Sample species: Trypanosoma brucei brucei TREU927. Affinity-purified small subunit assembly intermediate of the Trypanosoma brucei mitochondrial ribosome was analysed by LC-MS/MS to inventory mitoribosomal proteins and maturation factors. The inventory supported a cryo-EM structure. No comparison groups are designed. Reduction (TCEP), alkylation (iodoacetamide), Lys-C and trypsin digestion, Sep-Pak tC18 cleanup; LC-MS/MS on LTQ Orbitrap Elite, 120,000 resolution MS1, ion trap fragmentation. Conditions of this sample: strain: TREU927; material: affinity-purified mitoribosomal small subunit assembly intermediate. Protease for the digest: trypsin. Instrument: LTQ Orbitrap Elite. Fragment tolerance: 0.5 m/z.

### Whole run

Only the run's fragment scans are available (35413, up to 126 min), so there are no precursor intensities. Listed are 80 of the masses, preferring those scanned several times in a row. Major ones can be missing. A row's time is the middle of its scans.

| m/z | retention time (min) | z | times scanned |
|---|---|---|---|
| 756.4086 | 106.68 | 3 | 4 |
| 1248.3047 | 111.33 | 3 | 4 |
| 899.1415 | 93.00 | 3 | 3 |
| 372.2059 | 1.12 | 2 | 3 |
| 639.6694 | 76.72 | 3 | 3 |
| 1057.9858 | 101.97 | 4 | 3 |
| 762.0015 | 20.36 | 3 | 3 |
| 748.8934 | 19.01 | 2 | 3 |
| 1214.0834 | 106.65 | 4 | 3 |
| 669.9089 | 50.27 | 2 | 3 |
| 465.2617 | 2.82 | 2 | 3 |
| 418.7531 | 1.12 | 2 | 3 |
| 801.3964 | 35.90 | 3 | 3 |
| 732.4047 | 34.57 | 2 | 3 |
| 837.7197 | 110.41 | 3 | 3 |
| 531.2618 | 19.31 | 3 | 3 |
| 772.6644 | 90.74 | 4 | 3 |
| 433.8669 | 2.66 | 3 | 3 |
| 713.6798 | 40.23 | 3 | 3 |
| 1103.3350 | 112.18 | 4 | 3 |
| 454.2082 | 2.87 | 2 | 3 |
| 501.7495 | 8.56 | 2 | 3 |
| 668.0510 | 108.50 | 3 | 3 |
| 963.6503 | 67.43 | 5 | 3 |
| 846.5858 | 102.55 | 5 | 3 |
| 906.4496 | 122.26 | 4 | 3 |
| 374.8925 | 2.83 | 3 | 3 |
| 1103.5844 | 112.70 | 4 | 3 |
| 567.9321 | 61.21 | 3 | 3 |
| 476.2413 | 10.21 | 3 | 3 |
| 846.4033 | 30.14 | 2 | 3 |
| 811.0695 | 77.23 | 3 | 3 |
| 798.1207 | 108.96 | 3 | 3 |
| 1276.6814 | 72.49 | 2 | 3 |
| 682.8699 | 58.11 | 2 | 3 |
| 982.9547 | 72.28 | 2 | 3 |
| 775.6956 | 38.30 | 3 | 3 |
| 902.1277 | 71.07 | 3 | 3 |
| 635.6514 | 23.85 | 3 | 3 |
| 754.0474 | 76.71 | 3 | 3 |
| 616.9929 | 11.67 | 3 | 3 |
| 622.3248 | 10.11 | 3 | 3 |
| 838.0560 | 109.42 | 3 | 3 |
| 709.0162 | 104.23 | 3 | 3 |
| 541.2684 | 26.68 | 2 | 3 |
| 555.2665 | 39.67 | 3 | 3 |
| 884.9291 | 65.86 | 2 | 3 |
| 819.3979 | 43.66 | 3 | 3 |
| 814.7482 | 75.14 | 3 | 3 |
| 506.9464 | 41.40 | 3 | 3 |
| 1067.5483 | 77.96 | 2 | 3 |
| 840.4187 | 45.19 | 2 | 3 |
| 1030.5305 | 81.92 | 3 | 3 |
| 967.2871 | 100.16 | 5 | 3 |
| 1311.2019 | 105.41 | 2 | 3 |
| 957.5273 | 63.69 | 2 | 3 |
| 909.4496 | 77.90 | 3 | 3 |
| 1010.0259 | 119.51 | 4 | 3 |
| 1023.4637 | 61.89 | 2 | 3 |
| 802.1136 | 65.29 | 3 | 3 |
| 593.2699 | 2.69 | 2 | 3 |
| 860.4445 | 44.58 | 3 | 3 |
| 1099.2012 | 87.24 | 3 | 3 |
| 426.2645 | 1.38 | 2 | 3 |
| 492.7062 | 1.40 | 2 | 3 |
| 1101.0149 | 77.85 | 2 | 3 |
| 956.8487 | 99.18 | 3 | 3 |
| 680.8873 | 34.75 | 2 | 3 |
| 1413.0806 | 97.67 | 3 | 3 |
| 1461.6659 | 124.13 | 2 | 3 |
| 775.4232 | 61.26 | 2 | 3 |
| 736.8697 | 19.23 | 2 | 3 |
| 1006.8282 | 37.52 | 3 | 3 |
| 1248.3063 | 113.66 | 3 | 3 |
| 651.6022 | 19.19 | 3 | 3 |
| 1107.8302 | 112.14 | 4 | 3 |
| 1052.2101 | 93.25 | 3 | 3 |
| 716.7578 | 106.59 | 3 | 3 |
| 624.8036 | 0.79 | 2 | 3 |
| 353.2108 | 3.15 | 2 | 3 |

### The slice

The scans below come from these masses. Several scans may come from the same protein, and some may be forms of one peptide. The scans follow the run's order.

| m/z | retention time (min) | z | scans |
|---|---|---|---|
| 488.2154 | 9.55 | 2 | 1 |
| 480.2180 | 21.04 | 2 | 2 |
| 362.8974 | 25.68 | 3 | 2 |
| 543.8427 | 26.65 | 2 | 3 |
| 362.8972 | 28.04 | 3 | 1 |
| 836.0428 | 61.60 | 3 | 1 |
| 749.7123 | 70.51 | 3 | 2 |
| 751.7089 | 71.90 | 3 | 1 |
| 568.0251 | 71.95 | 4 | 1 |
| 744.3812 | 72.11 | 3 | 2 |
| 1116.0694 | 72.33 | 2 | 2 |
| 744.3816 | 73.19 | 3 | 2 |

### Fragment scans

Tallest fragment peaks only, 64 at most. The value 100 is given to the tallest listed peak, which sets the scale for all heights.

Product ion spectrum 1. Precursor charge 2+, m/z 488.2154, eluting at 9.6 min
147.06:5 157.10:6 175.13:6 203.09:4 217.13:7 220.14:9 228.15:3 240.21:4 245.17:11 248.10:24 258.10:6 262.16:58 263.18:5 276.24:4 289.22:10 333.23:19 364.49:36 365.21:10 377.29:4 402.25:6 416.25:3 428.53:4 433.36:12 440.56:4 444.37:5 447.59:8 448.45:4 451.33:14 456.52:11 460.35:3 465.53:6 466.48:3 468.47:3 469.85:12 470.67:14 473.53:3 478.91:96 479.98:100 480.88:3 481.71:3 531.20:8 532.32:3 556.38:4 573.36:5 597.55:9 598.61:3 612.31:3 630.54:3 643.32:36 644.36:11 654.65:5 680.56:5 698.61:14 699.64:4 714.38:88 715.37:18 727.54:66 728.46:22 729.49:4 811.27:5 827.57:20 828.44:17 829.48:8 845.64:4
Candidate: FNAYDAM(ox)K
How sure: 0.99
From: Large ribosomal subunit protein uL4m (Tb11.02.3810, Q385G8)
Assigned peaks: 147.06 -> y1 | 245.17 -> b2-17 | 262.16 -> b2 | 276.24 -> y2-18 | 333.23 -> b3 | 365.21 -> y3 | 478.91 -> precursor-18^2+ | 643.32 -> y5 | 644.36 -> y5 iso1 | 714.38 -> y6 | 715.37 -> y6 iso1 | 828.44 -> y7 | 829.48 -> y7 iso1

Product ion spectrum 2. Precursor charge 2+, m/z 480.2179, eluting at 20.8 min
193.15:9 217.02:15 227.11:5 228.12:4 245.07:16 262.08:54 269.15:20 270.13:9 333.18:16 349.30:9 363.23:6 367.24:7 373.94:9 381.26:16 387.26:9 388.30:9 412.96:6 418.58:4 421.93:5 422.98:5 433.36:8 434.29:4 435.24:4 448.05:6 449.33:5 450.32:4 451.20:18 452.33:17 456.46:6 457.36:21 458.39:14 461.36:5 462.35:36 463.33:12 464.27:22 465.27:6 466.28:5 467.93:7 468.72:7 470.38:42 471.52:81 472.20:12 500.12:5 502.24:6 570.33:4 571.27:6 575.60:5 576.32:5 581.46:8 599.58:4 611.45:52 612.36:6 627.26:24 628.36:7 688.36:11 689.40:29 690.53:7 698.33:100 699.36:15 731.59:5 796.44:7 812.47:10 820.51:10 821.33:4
Compared with scan 1, this peptide measures about 16.00 Da lighter. Shared peaks include that scan's b2 and b3. Shifted by that mass: scan 1's y3 to 349.30, y5 to 627.26, y6 to 698.33, y7 to 812.47.
Candidate: FNAYDAMK
How sure: 0.99
From: Large ribosomal subunit protein uL4m (Tb11.02.3810, Q385G8)
Assigned peaks: 245.07 -> b2-17 | 262.08 -> b2 | 333.18 -> b3 | 349.30 -> y3 | 464.27 -> y4 | 465.27 -> y4 iso1 | 471.52 -> precursor-18^2+ | 611.45 -> b5 | 612.36 -> b5 iso1 | 627.26 -> y5 | 628.36 -> y5 iso1 | 698.33 -> y6 | 699.36 -> y6 iso1 | 812.47 -> y7

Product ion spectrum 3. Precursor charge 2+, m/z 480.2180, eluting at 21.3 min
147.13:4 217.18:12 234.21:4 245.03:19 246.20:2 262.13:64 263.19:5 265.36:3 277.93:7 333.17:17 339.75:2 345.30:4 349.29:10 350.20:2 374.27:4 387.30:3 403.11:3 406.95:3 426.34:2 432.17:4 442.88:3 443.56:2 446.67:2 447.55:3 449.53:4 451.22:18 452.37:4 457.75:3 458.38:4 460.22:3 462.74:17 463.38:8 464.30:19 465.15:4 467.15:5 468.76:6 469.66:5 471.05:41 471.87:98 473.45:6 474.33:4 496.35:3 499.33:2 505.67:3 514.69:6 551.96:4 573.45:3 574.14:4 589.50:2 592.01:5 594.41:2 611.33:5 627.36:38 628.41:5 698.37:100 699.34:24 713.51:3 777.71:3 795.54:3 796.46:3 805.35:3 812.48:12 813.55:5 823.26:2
The same precursor as scan 2. Shared peaks include scan 2's b2, b3, b5, y3, y4, y5, y6 and y7.
Candidate: FNAYDAMK
How sure: 0.99
From: Large ribosomal subunit protein uL4m (Tb11.02.3810, Q385G8)
Assigned peaks: 147.13 -> y1 | 234.21 -> a2 | 245.03 -> b2-17 | 262.13 -> b2 | 333.17 -> b3 | 349.29 -> y3 | 350.20 -> y3 iso1 | 464.30 -> y4 | 465.15 -> y4 iso1 | 471.05 -> precursor-18^2+ | 496.35 -> b4 | 611.33 -> b5 | 627.36 -> y5 | 628.41 -> y5 iso1 | 698.37 -> y6 | 699.34 -> y6 iso1 | 812.48 -> y7 | 813.55 -> y7 iso1

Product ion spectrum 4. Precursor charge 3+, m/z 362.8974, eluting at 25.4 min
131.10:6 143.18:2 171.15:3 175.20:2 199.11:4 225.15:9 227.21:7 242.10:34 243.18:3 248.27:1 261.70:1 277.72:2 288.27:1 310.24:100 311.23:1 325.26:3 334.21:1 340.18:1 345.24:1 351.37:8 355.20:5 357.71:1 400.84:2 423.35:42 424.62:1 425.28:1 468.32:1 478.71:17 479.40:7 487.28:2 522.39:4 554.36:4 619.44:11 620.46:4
Candidate: LQILPPHIR
How sure: 0.99
From: Large ribosomal subunit protein uL4m (Tb11.02.3810, Q385G8)
Assigned peaks: 225.15 -> b2-17 | 242.10 -> b2 | 310.24 -> y5^2+ | 355.20 -> b3 | 423.35 -> y7^2+ | 522.39 -> y4 | 619.44 -> y5 | 620.46 -> y5 iso1

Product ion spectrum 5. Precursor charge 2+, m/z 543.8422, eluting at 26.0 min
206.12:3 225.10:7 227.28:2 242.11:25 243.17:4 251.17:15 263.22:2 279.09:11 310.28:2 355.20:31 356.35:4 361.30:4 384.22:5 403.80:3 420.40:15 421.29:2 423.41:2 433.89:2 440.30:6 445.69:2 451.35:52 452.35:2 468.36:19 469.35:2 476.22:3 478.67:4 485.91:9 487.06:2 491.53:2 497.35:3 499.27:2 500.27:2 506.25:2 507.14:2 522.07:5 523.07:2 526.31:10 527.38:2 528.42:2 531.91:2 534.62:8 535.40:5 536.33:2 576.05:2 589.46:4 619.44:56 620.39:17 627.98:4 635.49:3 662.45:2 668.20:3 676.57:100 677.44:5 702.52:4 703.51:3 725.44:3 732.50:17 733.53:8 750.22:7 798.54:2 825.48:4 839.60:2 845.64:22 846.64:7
The same neutral mass as scan 4, at another charge. The peaks in common include that scan's b2, b3 and y5.
Candidate: LQILPPHIR
How sure: 0.99
From: Large ribosomal subunit protein uL4m (Tb11.02.3810, Q385G8)
Assigned peaks: 225.10 -> b2-17 | 242.11 -> b2 | 355.20 -> b3 | 356.35 -> b3 iso1 | 451.35 -> b4-17 | 452.35 -> b4-17 iso1 | 468.36 -> b4 | 469.35 -> b4 iso1 | 534.62 -> precursor-18^2+ | 619.44 -> y5 | 620.39 -> y5 iso1 | 662.45 -> b6 | 732.50 -> y6 | 733.53 -> y6 iso1 | 845.64 -> y7 | 846.64 -> y7 iso1

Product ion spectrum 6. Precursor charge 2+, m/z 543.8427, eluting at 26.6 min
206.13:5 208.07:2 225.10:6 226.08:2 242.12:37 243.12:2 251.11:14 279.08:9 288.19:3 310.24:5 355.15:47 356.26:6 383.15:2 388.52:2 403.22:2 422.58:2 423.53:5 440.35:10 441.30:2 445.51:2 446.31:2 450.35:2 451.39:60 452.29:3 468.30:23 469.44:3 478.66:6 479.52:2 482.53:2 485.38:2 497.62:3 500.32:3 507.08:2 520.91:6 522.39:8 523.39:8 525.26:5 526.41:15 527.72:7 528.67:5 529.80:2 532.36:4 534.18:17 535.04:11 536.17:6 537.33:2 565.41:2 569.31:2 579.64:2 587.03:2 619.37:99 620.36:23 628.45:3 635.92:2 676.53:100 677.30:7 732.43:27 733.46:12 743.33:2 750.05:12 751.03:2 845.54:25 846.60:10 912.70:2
The same neutral mass as scan 4, in a different charge state. Recurring here: scan 4's b2, b3, y4, y5 and y5^2+.
Candidate: LQILPPHIR
How sure: 0.99
From: Large ribosomal subunit protein uL4m (Tb11.02.3810, Q385G8)
Assigned peaks: 225.10 -> b2-17 | 242.12 -> b2 | 288.19 -> y2 | 310.24 -> y5^2+ | 355.15 -> b3 | 356.26 -> b3 iso1 | 440.35 -> a4 | 450.35 -> b4-18 | 468.30 -> b4 | 469.44 -> b4 iso1 | 522.39 -> y4 | 565.41 -> b5 | 619.37 -> y5 | 620.36 -> y5 iso1 | 732.43 -> y6 | 733.46 -> y6 iso1 | 845.54 -> y7 | 846.60 -> y7 iso1

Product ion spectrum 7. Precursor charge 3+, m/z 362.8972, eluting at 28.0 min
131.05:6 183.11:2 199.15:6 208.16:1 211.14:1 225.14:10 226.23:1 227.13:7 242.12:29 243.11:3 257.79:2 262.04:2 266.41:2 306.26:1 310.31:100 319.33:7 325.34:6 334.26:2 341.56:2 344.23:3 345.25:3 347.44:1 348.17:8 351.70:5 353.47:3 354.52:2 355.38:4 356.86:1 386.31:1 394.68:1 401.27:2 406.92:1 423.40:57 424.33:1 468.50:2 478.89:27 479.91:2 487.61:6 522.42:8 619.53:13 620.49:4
Same neutral mass as scan 5, at another charge, but 2 min later. Recurring here: scan 5's b2, b3 and y5.
Candidate: LQILPPHIR
How sure: 0.99
From: Large ribosomal subunit protein uL4m (Tb11.02.3810, Q385G8)
Assigned peaks: 225.14 -> b2-17 | 242.12 -> b2 | 310.31 -> y5^2+ | 355.38 -> b3 | 423.40 -> y7^2+ | 487.61 -> y8^2+ | 522.42 -> y4 | 619.53 -> y5 | 620.49 -> y5 iso1

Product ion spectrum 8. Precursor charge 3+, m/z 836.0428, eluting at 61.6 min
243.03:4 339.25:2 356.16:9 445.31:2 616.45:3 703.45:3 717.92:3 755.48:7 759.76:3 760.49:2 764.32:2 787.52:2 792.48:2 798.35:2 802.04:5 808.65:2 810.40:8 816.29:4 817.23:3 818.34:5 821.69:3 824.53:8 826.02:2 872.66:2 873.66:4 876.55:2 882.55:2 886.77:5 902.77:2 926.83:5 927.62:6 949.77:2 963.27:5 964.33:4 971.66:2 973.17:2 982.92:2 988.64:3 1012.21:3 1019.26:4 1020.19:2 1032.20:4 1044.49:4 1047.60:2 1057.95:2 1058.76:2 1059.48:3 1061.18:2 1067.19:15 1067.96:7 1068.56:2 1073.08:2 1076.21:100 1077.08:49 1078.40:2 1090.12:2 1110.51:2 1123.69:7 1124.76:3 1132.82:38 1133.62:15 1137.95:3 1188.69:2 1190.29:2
Candidate: unknown

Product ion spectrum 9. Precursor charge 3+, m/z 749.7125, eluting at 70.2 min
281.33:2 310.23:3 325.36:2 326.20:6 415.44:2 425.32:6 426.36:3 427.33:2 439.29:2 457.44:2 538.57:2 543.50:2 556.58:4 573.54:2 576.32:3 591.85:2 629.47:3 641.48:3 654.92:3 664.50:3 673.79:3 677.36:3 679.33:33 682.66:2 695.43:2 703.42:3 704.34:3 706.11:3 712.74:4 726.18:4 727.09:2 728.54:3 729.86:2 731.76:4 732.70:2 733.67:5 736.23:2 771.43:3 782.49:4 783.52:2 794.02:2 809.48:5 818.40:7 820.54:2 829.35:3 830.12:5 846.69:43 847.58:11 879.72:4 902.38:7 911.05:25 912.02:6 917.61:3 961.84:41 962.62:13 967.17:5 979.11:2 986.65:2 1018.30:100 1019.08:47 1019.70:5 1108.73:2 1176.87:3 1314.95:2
Candidate: LVITEGALM(ox)QLEDELYEHK
How sure: 0.99
From: Large ribosomal subunit protein uL4m (Tb11.02.3810, Q385G8)
Assigned peaks: 326.20 -> b3 | 576.32 -> y4 | 679.33 -> y17^3+ | 782.49 -> y12^2+ | 818.40 -> y6 | 846.69 -> y14^2+ | 911.05 -> y15^2+ | 961.84 -> y16^2+ | 1018.30 -> y17^2+

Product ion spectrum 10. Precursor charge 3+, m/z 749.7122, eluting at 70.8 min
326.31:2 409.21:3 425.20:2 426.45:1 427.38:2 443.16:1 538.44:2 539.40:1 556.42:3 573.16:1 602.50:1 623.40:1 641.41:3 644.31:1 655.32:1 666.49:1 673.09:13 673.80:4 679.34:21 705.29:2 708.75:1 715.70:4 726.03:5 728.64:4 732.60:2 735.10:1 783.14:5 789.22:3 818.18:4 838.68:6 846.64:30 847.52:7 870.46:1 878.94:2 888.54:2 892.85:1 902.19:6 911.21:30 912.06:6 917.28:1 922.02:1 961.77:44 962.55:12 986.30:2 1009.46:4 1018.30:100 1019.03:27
Same precursor as scan 9. The peaks in common include scan 9's y14^2+, y15^2+, y16^2+, y17^2+ and y17^3+.
Candidate: LVITEGALM(ox)QLEDELYEHK
How sure: 0.90
From: Large ribosomal subunit protein uL4m (Tb11.02.3810, Q385G8)
Assigned peaks: 409.21 -> b4-18 | 427.38 -> b4 | 556.42 -> b5 | 641.41 -> y16^3+ | 673.09 -> y17-18^3+ | 679.34 -> y17^3+ | 726.03 -> y11^2+ | 846.64 -> y14^2+ | 911.21 -> y15^2+ | 961.77 -> y16^2+ | 1018.30 -> y17^2+

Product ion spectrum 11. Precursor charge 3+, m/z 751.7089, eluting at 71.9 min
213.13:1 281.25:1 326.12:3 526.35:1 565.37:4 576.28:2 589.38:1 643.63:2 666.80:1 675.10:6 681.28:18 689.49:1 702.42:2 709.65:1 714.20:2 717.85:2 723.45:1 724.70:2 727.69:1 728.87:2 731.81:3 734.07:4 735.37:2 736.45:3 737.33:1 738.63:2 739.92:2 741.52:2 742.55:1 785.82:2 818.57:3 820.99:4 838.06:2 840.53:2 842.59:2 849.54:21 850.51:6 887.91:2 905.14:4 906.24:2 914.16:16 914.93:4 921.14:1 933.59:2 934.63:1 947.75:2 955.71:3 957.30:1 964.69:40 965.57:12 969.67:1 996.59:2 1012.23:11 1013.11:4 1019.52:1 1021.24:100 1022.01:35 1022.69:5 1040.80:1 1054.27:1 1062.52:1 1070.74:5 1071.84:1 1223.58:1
Candidate: no peptide assigned

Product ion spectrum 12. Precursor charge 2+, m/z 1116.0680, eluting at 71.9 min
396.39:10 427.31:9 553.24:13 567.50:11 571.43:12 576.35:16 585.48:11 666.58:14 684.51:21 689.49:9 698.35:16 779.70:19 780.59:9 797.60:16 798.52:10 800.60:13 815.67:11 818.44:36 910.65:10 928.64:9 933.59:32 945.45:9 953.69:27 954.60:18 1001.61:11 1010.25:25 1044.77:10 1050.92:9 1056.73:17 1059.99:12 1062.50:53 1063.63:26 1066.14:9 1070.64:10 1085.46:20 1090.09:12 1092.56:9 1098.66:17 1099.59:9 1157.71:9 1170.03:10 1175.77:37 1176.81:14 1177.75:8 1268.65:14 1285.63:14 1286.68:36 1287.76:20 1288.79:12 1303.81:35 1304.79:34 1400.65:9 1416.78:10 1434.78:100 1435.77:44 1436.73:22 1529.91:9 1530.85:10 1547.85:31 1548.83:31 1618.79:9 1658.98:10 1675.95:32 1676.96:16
Compared with scan 10, this peptide measures about 15.99 Da lighter. The peaks in common include scan 10's b4. Moved by the same mass, divided by the ion's charge: that scan's y16^2+ to 953.69, y17^2+ to 1010.25.
Candidate: LVITEGALMQLEDELYEHK
How sure: 0.99
From: Large ribosomal subunit protein uL4m (Tb11.02.3810, Q385G8)
Assigned peaks: 396.39 -> y3-17 | 427.31 -> b4 | 576.35 -> y4 | 585.48 -> a6 | 666.58 -> b7-18 | 684.51 -> b7 | 689.49 -> y5 | 797.60 -> b8 | 798.52 -> b8 iso1 | 818.44 -> y6 | 910.65 -> b9-18 | 928.64 -> b9 | 933.59 -> y7 | 953.69 -> y16^2+ | 1010.25 -> y17^2+ | 1056.73 -> b10 | 1062.50 -> y8 | 1063.63 -> y8 iso1 | 1157.71 -> y9-18 | 1175.77 -> y9 | 1176.81 -> y9 iso1 | 1286.68 -> y10-17 | 1287.76 -> y10-17 iso1 | 1303.81 -> y10 | 1304.79 -> y10 iso1 | 1416.78 -> y11-18 | 1434.78 -> y11 | 1435.77 -> y11 iso1 | 1530.85 -> y12-17 | 1547.85 -> y12 | 1548.83 -> y12 iso1 | 1618.79 -> y13 | 1675.95 -> y14 | 1676.96 -> y14 iso1

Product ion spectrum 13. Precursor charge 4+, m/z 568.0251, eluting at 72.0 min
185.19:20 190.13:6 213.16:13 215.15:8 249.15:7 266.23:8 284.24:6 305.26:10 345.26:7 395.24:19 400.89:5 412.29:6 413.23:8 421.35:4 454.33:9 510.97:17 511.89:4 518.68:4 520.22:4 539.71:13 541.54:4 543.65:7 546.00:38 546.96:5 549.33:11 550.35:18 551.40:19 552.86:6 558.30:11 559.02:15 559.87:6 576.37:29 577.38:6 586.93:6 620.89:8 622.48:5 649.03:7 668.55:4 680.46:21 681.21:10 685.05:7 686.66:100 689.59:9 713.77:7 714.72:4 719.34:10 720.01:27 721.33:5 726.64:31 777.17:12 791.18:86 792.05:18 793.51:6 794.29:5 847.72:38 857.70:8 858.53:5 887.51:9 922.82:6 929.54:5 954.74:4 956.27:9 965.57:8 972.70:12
Compared with scan 12, the neutral mass is about 37.95 Da heavier. Shared peaks include scan 12's y4 and y5. Moved by the same mass, divided by the ion's charge: scan 12's y16^2+ to 972.70.
Candidate: LVITEGALMQLEDELYEHK + a potassium ion in place of a proton (+37.956 Da) (site open)
How sure: 0.90
From: Large ribosomal subunit protein uL4m (Tb11.02.3810, Q385G8)
Assigned peaks: 185.19 -> a2 | 213.16 -> b2 | 266.23 -> y2-18 | 284.24 -> y2 | 345.26 -> y5^2+ | 395.24 -> y3-18 | 413.23 -> y3 | 558.30 -> y4-18 | 576.37 -> y4 | 577.38 -> y4 iso1 | 686.66 -> y17^3+ | 689.59 -> y5 | 726.64 -> b13^2+ | 791.18 -> b14^2+ | 793.51 -> y12^2+ | 847.72 -> b15^2+ | 972.70 -> y16^2+

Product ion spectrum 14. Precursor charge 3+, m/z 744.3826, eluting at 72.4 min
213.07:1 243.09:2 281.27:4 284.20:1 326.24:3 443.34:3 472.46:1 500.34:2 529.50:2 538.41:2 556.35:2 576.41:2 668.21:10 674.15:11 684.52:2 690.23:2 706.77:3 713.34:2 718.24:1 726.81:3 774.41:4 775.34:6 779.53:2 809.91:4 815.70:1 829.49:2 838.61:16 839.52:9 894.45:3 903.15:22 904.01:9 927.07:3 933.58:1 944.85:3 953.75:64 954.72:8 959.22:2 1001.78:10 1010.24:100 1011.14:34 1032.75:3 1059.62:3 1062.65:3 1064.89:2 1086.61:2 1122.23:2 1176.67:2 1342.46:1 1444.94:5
Same neutral mass as scan 12, at another charge and at about the same time. Recurring here: scan 12's y8, y16^2+ and y17^2+.
Candidate: LVITEGALMQLEDELYEHK
How sure: 0.99
From: Large ribosomal subunit protein uL4m (Tb11.02.3810, Q385G8)
Assigned peaks: 326.24 -> b3 | 538.41 -> b5-18 | 556.35 -> b5 | 674.15 -> y17^3+ | 706.77 -> y18^3+ | 774.41 -> y12^2+ | 809.91 -> y13^2+ | 829.49 -> y14-18^2+ | 838.61 -> y14^2+ | 903.15 -> y15^2+ | 953.75 -> y16^2+ | 1001.78 -> y17-17^2+ | 1010.24 -> y17^2+ | 1059.62 -> y18^2+ | 1062.65 -> y8

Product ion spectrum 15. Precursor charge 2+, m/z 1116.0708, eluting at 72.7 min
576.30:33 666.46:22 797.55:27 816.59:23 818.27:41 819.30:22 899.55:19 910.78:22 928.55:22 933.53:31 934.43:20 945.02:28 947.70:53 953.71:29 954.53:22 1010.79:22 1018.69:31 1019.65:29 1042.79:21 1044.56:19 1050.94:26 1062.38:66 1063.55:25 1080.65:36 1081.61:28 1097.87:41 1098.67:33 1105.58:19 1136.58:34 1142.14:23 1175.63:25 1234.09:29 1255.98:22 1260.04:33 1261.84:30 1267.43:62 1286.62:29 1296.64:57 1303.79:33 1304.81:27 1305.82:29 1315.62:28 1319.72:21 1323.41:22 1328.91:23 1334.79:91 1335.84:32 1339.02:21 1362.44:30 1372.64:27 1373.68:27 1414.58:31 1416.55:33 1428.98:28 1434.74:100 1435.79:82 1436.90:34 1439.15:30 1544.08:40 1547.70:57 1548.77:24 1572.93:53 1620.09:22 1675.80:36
The same precursor as scan 12. The peaks in common include scan 12's y7, y8, y9, y10, y11, y12, y14 and y16^2+.
Candidate: LVITEGALMQLEDELYEHK
How sure: 0.99
From: Large ribosomal subunit protein uL4m (Tb11.02.3810, Q385G8)
Assigned peaks: 576.30 -> y4 | 666.46 -> b7-18 | 797.55 -> b8 | 818.27 -> y6 | 819.30 -> y6 iso1 | 928.55 -> b9 | 933.53 -> y7 | 934.43 -> y7 iso1 | 953.71 -> y16^2+ | 1044.56 -> y8-18 | 1062.38 -> y8 | 1063.55 -> y8 iso1 | 1175.63 -> y9 | 1286.62 -> y10-17 | 1303.79 -> y10 | 1304.81 -> y10 iso1 | 1434.74 -> y11 | 1435.79 -> y11 iso1 | 1547.70 -> y12 | 1548.77 -> y12 iso1 | 1675.80 -> y14

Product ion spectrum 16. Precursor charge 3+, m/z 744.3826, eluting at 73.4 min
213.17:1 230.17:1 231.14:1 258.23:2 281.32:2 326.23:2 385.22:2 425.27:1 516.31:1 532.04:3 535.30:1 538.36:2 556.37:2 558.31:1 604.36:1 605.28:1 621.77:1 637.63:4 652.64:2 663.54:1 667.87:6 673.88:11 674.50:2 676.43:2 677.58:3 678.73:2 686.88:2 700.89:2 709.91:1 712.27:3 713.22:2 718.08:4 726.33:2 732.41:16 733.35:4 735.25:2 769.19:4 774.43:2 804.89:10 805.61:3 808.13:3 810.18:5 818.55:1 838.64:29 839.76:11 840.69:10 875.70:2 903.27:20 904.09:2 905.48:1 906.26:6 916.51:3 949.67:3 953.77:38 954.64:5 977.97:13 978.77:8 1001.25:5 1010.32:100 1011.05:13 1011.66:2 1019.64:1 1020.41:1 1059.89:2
The same precursor as scan 14. Shared peaks include scan 14's b5, y12^2+, y13^2+, y14^2+, y15^2+, y16^2+, y17^2+ and y17^3+.
Candidate: LVITEGALMQLEDELYEHK
How sure: 0.99
From: Large ribosomal subunit protein uL4m (Tb11.02.3810, Q385G8)
Assigned peaks: 556.37 -> b5 | 652.64 -> y10^2+ | 673.88 -> y17^3+ | 718.08 -> y11^2+ | 774.43 -> y12^2+ | 810.18 -> y13^2+ | 838.64 -> y14^2+ | 903.27 -> y15^2+ | 953.77 -> y16^2+ | 1010.32 -> y17^2+

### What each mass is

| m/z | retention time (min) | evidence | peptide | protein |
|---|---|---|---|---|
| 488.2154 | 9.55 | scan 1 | FNAYDAM(ox)K | Large ribosomal subunit protein uL4m (Q385G8) |
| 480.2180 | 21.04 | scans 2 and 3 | FNAYDAMK | Large ribosomal subunit protein uL4m (Q385G8) |
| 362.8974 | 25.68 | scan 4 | LQILPPHIR | Large ribosomal subunit protein uL4m (Q385G8) |
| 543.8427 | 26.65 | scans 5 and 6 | LQILPPHIR | Large ribosomal subunit protein uL4m (Q385G8) |
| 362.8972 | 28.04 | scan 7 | LQILPPHIR | Large ribosomal subunit protein uL4m (Q385G8) |
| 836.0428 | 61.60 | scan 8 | not assigned | - |
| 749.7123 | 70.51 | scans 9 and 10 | LVITEGALM(ox)QLEDELYEHK | Large ribosomal subunit protein uL4m (Q385G8) |
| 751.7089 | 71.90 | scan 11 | not assigned | - |
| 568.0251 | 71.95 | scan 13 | LVITEGALMQLEDELYEHK, carrying a potassium ion in place of a proton (+37.956 Da) at an undetermined site | Large ribosomal subunit protein uL4m (Q385G8) |
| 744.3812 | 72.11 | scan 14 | LVITEGALMQLEDELYEHK | Large ribosomal subunit protein uL4m (Q385G8) |
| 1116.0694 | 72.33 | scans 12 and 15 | LVITEGALMQLEDELYEHK | Large ribosomal subunit protein uL4m (Q385G8) |
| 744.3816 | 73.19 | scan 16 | LVITEGALMQLEDELYEHK | Large ribosomal subunit protein uL4m (Q385G8) |

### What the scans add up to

- Scans 1, 2, 3, 4, 5, 6, 7, 9, 10, 12, 13, 14, 15 and 16: 3 peptides of Large ribosomal subunit protein uL4m (Tb11.02.3810, Q385G8). These scans cover residues 230-237 and 241-268 of its 351 residues.